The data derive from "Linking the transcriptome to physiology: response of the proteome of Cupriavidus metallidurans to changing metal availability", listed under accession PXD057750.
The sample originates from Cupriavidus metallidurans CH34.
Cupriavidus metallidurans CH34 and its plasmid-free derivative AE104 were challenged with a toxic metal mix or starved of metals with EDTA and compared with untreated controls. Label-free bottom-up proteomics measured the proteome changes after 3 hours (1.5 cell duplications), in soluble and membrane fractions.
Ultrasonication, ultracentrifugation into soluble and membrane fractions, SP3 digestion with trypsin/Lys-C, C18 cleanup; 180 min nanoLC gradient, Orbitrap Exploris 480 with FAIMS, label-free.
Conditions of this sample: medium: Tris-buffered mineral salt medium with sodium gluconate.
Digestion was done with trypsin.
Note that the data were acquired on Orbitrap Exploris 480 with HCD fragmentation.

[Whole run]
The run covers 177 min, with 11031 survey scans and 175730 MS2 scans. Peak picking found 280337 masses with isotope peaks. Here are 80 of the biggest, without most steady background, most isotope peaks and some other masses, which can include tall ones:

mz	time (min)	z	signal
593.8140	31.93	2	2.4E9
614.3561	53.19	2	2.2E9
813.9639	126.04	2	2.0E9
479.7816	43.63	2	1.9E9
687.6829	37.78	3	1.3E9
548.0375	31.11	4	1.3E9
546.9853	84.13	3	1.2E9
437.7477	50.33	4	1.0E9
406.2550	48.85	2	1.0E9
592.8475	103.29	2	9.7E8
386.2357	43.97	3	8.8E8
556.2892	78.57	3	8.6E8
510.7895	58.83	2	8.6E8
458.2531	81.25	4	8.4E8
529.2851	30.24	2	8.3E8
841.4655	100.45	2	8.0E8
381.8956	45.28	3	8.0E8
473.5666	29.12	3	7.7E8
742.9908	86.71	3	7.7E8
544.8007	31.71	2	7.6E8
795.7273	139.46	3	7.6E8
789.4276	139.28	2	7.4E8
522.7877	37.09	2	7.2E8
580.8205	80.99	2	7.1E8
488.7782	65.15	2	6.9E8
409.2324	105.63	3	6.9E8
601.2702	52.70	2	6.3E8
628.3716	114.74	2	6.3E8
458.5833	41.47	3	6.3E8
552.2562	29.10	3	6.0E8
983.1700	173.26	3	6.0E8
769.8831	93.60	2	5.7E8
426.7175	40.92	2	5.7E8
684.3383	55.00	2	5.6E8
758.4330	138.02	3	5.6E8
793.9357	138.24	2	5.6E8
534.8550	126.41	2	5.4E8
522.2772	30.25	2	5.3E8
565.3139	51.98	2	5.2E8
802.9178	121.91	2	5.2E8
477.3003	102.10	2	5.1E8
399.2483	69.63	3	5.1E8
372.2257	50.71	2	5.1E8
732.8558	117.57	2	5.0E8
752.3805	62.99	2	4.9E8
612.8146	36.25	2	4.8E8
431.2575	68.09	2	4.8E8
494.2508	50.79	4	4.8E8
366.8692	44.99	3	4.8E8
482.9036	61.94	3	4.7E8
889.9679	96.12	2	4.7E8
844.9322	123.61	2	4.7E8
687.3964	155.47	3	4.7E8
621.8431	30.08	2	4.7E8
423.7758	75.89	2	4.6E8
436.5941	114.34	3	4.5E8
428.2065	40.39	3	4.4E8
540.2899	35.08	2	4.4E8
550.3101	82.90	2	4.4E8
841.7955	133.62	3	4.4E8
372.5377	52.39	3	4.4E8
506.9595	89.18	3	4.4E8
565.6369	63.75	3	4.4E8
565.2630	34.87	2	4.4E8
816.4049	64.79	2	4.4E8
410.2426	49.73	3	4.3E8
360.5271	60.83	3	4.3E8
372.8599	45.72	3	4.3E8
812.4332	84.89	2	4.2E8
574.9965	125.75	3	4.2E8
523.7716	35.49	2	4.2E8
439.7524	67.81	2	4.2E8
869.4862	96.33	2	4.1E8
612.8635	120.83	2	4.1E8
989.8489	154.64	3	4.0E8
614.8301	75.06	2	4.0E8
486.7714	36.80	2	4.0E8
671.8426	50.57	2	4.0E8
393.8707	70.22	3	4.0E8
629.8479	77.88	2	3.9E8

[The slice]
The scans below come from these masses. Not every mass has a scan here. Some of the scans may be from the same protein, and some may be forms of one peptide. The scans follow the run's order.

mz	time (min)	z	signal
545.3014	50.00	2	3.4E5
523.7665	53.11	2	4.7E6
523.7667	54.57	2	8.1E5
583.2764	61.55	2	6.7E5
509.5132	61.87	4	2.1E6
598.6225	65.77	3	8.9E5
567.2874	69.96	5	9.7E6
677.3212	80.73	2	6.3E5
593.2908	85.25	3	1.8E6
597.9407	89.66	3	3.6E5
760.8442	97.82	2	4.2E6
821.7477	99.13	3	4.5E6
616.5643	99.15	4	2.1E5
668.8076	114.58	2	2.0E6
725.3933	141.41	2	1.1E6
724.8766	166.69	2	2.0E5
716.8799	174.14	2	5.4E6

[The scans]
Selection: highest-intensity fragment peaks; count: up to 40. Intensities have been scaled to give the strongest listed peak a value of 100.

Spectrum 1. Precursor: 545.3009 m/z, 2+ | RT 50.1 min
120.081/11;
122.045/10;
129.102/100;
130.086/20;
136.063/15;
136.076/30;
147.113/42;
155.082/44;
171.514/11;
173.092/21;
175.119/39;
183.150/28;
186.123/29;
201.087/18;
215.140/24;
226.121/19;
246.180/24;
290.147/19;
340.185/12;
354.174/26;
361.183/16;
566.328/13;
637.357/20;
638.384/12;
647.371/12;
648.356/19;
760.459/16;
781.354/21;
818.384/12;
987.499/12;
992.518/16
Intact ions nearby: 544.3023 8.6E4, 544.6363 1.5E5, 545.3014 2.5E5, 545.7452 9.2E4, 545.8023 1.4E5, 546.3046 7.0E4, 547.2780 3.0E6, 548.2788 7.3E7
Match: PGAQVIYDVK - 99%
From: Phosphomannomutase (cpsG, Q1LJT7)
Ions assigned: 129.102: y1-18, 130.086: y1-17, 136.076: immonium Y, 147.113: y1, 155.082: b2, 226.121: b3, 246.180: y2, 354.174: b4, 566.328: b6, 637.357: y5

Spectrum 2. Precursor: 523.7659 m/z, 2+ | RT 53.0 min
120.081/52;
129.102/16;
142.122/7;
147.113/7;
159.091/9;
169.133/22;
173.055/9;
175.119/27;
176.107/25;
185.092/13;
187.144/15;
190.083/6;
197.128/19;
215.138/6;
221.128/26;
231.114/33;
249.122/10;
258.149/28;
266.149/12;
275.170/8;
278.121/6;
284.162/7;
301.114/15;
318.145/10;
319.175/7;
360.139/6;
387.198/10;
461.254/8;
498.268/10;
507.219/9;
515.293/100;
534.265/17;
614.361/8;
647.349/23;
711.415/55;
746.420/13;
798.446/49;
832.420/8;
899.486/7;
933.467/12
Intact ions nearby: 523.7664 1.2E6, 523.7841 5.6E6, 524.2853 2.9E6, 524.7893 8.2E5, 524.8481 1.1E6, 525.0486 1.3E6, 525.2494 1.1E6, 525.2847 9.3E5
Match: DGQVIFPDR - 99%
From: Phosphomannomutase (cpsG, Q1LJT7)
Ions assigned: 120.081: immonium F, 173.055: b2, 175.119: y1, 301.114: b3, 387.198: y3, 534.265: y4, 647.349: y5, 746.420: y6
Further peaks fit a co-eluting peptide: FTSPVPVGSR [z=2] - 249.122: b2, 515.293: y5, 614.361: y6, 711.415: y7, 798.446: y8

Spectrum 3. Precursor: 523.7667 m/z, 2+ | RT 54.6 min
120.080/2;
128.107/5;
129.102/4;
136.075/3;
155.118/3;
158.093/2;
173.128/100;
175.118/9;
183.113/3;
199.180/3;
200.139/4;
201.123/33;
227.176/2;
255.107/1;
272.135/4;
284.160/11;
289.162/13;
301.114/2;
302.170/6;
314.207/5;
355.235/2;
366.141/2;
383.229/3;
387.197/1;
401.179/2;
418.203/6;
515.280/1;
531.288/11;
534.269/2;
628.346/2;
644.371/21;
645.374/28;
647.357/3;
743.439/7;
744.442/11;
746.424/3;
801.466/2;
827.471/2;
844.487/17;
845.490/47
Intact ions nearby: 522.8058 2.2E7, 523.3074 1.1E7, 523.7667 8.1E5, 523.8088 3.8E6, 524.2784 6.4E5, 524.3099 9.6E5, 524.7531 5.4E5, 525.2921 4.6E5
The same precursor as scan 2, but 2 min later. The peaks in common include that scan's b3, y1, y3, y4, y5 and y6.
Match: DGQVIFPDR - 90%
From: Phosphomannomutase (cpsG, Q1LJT7)
Ions assigned: 120.080: immonium F, 158.093: y1-17, 175.118: y1, 272.135: y2-18, 301.114: b3, 387.197: y3, 534.269: y4, 647.357: y5, 746.424: y6
Further peaks fit a co-eluting peptide: TVTVLIENR [z=2] - 201.123: b2, 289.162: y2, 302.170: b3, 418.203: y3, 531.288: y4, 644.371: y5, 743.439: y6, 844.487: y7

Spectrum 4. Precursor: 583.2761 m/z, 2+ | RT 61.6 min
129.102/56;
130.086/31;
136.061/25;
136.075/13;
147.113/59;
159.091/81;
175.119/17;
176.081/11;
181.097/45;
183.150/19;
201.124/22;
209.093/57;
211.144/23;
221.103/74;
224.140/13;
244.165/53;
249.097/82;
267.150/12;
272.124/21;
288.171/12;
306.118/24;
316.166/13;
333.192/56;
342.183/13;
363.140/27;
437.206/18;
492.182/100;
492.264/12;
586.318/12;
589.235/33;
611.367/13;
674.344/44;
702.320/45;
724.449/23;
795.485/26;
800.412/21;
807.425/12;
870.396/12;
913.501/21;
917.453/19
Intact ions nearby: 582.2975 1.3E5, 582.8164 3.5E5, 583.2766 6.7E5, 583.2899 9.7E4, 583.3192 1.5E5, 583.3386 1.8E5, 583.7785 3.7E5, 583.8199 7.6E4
Match: [Gln->pyro-Glu]-QHGGEPLMWK - 99%
From: Phosphomannomutase (cpsG, Q1LJT7)
Ions assigned: 129.102: y1-18, 130.086: y1-17, 147.113: y1, 159.091: immonium W, 183.150: int PL-28, 211.144: int PL, 221.103: a2, 249.097: b2, 306.118: b3, 316.166: y2-17, 333.192: y2, 342.183: int PLM, 363.140: b4, 492.182: b5, 589.235: b6, 702.320: b7, 917.453: y8

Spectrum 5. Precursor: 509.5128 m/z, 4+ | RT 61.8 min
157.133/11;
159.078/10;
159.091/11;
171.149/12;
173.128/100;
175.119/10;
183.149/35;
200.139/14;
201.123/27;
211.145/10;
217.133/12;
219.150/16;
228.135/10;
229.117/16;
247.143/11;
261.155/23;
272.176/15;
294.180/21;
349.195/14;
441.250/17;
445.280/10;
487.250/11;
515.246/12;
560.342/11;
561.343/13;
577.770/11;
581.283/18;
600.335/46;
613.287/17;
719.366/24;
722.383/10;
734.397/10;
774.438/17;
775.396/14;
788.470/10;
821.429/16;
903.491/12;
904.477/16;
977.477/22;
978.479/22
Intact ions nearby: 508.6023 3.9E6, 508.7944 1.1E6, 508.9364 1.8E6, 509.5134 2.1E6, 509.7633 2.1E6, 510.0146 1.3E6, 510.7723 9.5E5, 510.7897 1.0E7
Match: LKETGAPIAGEM[Oxidation]SGHVFFK - 90%
From: Phosphomannomutase (cpsG, Q1LJT7)
Ions assigned: 294.180: y2, 349.195: b7^2, 441.250: y3, 577.770: y10^2, 581.283: b17^3, 600.335: b6, 613.287: y11^2, 734.397: y6, 821.429: y7

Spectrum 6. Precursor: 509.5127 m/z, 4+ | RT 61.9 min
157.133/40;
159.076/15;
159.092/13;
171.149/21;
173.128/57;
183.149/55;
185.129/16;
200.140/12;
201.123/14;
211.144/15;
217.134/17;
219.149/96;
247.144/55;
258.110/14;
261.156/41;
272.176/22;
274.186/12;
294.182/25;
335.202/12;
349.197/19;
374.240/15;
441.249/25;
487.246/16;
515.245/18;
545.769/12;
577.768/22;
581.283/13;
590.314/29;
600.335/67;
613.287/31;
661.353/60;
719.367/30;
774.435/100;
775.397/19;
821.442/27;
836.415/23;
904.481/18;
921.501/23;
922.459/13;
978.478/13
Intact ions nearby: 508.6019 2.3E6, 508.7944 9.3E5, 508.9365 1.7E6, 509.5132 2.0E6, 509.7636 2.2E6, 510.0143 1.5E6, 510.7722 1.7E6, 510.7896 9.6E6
Same precursor as scan 5 and at about the same time. Shared peaks include scan 5's b6, b7^2, y2, y3, y10^2 and y11^2.
Match: LKETGAPIAGEM[Oxidation]SGHVFFK - 90%
From: Phosphomannomutase (cpsG, Q1LJT7)
Ions assigned: 258.110: int AGE, 294.182: y2, 349.197: b7^2, 441.249: y3, 545.769: y10-64^2, 577.768: y10^2, 600.335: b6, 613.287: y11^2, 921.501: b10-17

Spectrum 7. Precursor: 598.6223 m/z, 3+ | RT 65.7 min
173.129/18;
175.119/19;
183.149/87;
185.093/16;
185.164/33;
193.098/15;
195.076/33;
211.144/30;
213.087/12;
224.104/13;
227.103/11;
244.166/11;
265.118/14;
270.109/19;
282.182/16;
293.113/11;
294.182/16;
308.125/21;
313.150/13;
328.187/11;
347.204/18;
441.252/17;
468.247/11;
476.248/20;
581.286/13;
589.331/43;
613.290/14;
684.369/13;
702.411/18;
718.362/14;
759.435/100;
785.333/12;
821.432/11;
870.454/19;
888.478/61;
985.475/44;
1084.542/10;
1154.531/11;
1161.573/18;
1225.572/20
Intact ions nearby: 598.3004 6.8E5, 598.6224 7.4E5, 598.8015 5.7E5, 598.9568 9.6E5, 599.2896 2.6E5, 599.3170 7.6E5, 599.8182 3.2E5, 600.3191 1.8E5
Relative to scan 6, the neutral mass is about 241.18 Da lighter. Shared peaks include scan 6's y2, y3 and y11^2.
Match: ETGAPIAGEM[Oxidation]SGHVFFK - 90%
From: Phosphomannomutase (cpsG, Q1LJT7)
Ions assigned: 213.087: b2-18, 270.109: b3-18, 294.182: y2, 441.252: y3, 581.286: y11-64^2, 613.290: y11^2, 718.362: y13^2, 821.432: y7, 1154.531: y10, 1161.573: y11-64, 1225.572: y11
Further peaks fit a co-eluting peptide: SGYEGLLETAR [z=2] - 175.119: y1, 308.125: b3, 347.204: y3, 476.248: y4, 589.331: y5, 759.435: y7, 888.478: y8

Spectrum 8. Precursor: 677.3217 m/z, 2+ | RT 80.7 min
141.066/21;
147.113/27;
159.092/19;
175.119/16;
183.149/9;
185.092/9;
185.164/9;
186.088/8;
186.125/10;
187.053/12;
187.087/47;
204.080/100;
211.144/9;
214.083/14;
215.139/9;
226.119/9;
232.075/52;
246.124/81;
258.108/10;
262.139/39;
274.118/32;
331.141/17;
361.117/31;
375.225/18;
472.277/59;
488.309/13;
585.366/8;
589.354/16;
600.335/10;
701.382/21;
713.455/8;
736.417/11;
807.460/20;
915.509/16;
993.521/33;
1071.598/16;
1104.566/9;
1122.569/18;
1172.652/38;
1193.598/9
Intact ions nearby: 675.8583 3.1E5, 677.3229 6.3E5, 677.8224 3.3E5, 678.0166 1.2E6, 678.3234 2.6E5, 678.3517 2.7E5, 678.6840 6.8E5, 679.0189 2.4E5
Match: C[Carbamidomethyl]AEGEAFTLLDK - 99%
From: Phosphomannomutase (cpsG, Q1LJT7)
Ions assigned: 147.113: y1, 204.080: a2, 215.139: int TL, 232.075: b2, 258.108: int AEG, 262.139: y2, 361.117: b3, 375.225: y3, 488.309: y4, 589.354: y5, 736.417: y6, 807.460: y7, 993.521: y9, 1104.566: y10-18, 1122.569: y10, 1193.598: y11
Further peaks fit a co-eluting peptide: SWGASGTNVTGVSDKLPLDK [z=3] - 274.118: b2, 331.141: b3, 472.277: y4, 713.455: y6, 915.509: y8, 1071.598: y10, 1172.652: y11

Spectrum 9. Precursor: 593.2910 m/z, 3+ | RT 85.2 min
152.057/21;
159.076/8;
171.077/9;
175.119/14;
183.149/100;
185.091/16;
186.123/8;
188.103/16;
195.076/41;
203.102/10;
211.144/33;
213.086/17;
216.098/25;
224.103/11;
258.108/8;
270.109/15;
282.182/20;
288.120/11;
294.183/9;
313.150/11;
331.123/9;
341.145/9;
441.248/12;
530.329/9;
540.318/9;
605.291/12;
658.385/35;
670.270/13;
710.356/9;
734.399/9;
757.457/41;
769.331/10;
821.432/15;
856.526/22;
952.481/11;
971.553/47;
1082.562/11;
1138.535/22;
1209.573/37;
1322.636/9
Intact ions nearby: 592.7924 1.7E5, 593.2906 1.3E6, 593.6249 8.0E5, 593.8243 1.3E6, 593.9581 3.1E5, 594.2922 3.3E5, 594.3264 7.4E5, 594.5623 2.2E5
Against scan 7, this peptide measures about 15.99 Da lighter. Shared peaks include scan 7's y2, y3 and y7. Shifted by that mass, divided by the ion's charge: scan 7's y10 to 1138.535, y11 to 1209.573, y11^2 to 605.291, y13^2 to 710.356.
Match: ETGAPIAGEMSGHVFFK - 99%
From: Phosphomannomutase (cpsG, Q1LJT7)
Ions assigned: 203.102: a2, 213.086: b2-18, 258.108: int AGE, 270.109: b3-18, 282.182: int API, 288.120: b3, 294.183: y2, 341.145: b4-18, 441.248: y3, 540.318: y4, 605.291: y11^2, 710.356: y13^2, 734.399: y6, 821.432: y7, 952.481: y8, 1138.535: y10, 1209.573: y11
Further peaks fit a co-eluting peptide: NTDVVQEILR [z=2] - 175.119: y1, 216.098: b2, 331.123: b3, 530.329: y4, 658.385: y5, 757.457: y6, 856.526: y7, 971.553: y8

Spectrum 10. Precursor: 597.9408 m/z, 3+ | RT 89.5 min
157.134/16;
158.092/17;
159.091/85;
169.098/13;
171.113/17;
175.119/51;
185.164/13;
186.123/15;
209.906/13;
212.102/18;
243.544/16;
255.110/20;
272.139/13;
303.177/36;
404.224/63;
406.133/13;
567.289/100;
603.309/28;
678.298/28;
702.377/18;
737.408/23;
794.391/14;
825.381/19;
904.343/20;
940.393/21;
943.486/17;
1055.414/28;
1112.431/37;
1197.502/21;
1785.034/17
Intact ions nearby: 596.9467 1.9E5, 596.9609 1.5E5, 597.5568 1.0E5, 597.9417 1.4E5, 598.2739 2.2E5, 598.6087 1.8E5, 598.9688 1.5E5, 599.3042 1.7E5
Match: DRWYGFDDGLYTGAR - 99%
From: Phosphomannomutase (cpsG, Q1LJT7)
Ions assigned: 158.092: y1-17, 159.091: immonium W, 171.113: int GL, 175.119: y1, 255.110: b2-17, 272.139: b2, 303.177: y3, 404.224: y4, 567.289: y5, 678.298: b5, 825.381: b6, 940.393: b7, 1055.414: b8, 1112.431: b9

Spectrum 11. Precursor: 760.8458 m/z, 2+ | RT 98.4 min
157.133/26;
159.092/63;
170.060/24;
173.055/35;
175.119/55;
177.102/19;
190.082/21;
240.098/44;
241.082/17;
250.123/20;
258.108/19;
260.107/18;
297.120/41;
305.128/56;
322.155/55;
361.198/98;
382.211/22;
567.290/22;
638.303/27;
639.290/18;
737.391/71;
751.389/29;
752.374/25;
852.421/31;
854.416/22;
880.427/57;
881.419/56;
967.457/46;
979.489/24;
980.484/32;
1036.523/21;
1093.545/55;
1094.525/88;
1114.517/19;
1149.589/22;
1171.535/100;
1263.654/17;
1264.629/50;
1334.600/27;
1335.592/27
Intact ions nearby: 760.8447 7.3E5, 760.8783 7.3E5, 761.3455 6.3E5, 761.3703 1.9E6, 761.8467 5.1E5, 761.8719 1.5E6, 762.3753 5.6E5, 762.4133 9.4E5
Match: WYGFDDGLYTGAR - 99%
From: Phosphomannomutase (cpsG, Q1LJT7)
Ions assigned: 159.092: immonium W, 175.119: y1, 322.155: a2, 567.290: y5, 737.391: y7, 852.421: y8, 967.457: y9, 1114.517: y10, 1171.535: y11, 1334.600: y12, 1335.592: y12+i

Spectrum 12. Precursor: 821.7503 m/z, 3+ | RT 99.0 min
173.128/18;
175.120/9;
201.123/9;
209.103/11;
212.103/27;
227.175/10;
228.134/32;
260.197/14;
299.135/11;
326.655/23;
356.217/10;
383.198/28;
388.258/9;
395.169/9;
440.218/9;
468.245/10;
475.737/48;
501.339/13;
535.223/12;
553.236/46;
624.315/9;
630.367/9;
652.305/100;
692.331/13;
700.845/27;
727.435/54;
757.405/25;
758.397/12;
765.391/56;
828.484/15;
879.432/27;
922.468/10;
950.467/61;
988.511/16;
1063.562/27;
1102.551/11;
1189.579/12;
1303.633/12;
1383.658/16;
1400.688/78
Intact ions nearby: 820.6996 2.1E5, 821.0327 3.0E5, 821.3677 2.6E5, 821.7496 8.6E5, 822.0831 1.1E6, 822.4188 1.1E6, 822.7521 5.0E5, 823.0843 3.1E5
Match: HADASAVLNALPNSNC[Carbamidomethyl]TPELQLK - 99%
From: Phosphomannomutase (cpsG, Q1LJT7)
Ions assigned: 209.103: b2, 212.103: int PN, 228.134: int LN, 260.197: y2, 299.135: int PNS, 326.655: b7^2, 383.198: b8^2, 388.258: y3, 395.169: b4, 440.218: b9^2, 468.245: int PELQ, 475.737: b10^2, 501.339: y4, 535.223: b6-18, 553.236: b6, 652.305: b7, 692.331: y12-17^2, 700.845: y12^2, 727.435: y6, 765.391: b8, 828.484: y7, 879.432: b9, 922.468: a10, 950.467: b10, 988.511: y8, 1063.562: b11, 1102.551: y9, 1189.579: y10, 1303.633: y11, 1383.658: y12-17, 1400.688: y12

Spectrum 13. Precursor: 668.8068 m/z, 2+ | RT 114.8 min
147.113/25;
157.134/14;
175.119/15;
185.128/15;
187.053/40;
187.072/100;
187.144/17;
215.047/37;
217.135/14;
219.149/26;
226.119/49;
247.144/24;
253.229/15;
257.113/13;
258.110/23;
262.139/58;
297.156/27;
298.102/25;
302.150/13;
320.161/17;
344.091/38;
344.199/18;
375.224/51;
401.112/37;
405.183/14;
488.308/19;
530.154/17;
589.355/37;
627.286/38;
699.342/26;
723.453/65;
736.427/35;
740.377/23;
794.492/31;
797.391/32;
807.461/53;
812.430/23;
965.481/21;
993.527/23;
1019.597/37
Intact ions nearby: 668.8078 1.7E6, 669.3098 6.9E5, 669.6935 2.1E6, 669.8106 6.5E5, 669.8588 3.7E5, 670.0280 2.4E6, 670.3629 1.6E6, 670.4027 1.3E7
Compared with scan 8, the neutral mass is about 17.03 Da lighter. Recurring here: that scan's y1, y2, y3, y4, y5, y6, y7 and y9. Moved by the same mass: that scan's b2 to 215.047, b3 to 344.091.
Match: C[Pyro-carbamidomethyl]AEGEAFTLLDK - 75%; else anything else - 25%
From: Phosphomannomutase (cpsG, Q1LJT7), if the peptide is right
Ions assigned: 147.113: y1, 187.053: a2, 215.047: b2, 258.110: int AEG, 262.139: y2, 302.150: int AFT-18, 320.161: int AFT, 344.091: b3, 375.224: y3, 401.112: b4, 488.308: y4, 530.154: b5, 589.355: y5, 736.427: y6, 807.461: y7, 993.527: y9

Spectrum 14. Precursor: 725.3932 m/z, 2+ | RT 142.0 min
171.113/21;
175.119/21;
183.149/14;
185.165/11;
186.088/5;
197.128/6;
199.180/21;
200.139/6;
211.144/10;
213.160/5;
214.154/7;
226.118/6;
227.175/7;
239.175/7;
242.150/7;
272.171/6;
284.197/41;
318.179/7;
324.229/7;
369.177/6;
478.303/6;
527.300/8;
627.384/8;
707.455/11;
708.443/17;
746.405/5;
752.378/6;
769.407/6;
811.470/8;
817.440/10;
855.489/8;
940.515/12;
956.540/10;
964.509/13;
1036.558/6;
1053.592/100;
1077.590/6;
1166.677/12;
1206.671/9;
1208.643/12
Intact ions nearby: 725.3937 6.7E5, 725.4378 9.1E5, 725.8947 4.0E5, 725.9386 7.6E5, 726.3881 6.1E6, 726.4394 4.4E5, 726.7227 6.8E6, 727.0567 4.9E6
Match: QLMLFAEEILSR - 99%
From: Phosphomannomutase (cpsG, Q1LJT7)
Ions assigned: 175.119: y1, 214.154: a2, 242.150: b2, 746.405: y6, 817.440: y7, 964.509: y8, 1077.590: y9, 1208.643: y10

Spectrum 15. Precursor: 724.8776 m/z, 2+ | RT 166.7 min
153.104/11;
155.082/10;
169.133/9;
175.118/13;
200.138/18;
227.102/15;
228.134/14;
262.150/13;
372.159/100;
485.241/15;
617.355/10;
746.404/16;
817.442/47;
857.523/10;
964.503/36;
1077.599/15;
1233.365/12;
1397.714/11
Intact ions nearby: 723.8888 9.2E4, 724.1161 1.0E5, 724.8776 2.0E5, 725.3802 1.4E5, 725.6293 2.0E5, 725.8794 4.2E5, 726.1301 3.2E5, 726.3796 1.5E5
Compared with scan 14, the neutral mass is about 1.03 Da lighter. Shared peaks include scan 14's y1, y6, y7, y8 and y9.
Match: [Gln->pyro-Glu]-QLM[Oxidation]LFAEEILSR - 99%
From: Phosphomannomutase (cpsG, Q1LJT7)
Ions assigned: 175.118: y1, 262.150: y2, 372.159: b3, 485.241: b4, 617.355: y5, 746.404: y6, 817.442: y7, 964.503: y8, 1077.599: y9

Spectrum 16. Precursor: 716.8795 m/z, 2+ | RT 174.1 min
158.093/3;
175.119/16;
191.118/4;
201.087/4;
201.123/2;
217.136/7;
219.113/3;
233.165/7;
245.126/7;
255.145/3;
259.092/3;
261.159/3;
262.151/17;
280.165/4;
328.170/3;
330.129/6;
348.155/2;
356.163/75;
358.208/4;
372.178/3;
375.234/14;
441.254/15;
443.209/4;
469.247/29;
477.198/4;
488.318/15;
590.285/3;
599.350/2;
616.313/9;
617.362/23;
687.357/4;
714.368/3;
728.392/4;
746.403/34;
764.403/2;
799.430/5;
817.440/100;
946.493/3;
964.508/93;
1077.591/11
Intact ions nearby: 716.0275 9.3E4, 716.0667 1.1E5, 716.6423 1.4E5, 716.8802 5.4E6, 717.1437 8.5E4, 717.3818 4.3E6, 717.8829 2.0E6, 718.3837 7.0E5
Compared with scan 15, the neutral mass is about 16.00 Da lighter. Shared peaks include scan 15's y1, y2, y5, y6, y7, y8 and y9. Shifted by that mass: that scan's b3 to 356.163, b4 to 469.247.
Match: [Gln->pyro-Glu]-QLMLFAEEILSR - 99%
From: Phosphomannomutase (cpsG, Q1LJT7)
Ions assigned: 158.093: y1-17, 175.119: y1, 191.118: int FA-28, 201.087: int AE, 201.123: int LS, 219.113: int FA, 233.165: int LF-28, 245.126: y2-17, 259.092: int EE, 261.159: int LF, 262.151: y2, 328.170: a3, 330.129: int AEE, 348.155: int FAE, 356.163: b3, 358.208: y3-17, 372.178: int EEI, 375.234: y3, 441.254: a4, 469.247: b4, 477.198: int FAEE, 488.318: y4, 599.350: y5-18, 616.313: b5, 617.362: y5, 687.357: b6, 728.392: y6-18, 746.403: y6, 799.430: y7-18, 817.440: y7, 946.493: y8-18, 964.508: y8, 1077.591: y9

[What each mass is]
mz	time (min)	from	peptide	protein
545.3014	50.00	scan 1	PGAQVIYDVK	cpsG
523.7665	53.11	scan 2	DGQVIFPDR	cpsG
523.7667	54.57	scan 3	DGQVIFPDR	cpsG
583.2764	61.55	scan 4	[Gln->pyro-Glu]-QHGGEPLMWK	cpsG
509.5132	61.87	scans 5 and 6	LKETGAPIAGEM[Oxidation]SGHVFFK	cpsG
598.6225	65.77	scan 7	ETGAPIAGEM[Oxidation]SGHVFFK	cpsG
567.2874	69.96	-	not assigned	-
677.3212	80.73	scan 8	C[Carbamidomethyl]AEGEAFTLLDK	cpsG
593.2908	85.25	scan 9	ETGAPIAGEMSGHVFFK	cpsG
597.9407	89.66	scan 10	DRWYGFDDGLYTGAR	cpsG
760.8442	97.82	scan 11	WYGFDDGLYTGAR	cpsG
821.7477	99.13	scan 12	HADASAVLNALPNSNC[Carbamidomethyl]TPELQLK	cpsG
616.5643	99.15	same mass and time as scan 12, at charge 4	HADASAVLNALPNSNC[Carbamidomethyl]TPELQLK	cpsG
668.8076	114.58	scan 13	C[Pyro-carbamidomethyl]AEGEAFTLLDK (uncertain)	cpsG, if the peptide is right
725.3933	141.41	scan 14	QLMLFAEEILSR	cpsG
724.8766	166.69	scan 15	[Gln->pyro-Glu]-QLM[Oxidation]LFAEEILSR	cpsG
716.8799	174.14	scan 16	[Gln->pyro-Glu]-QLMLFAEEILSR	cpsG

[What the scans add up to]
- Scans 1, 2, 3, 4, 5, 6, 7, 8, 9, 10, 11, 12, 14, 15 and 16: 10 peptides of Phosphomannomutase (cpsG, Q1LJT7). These scans cover residues 252-272, 274-283, 294-303, 313-346 and 354-388 of its 461 residues. Scan 13 may belong here too.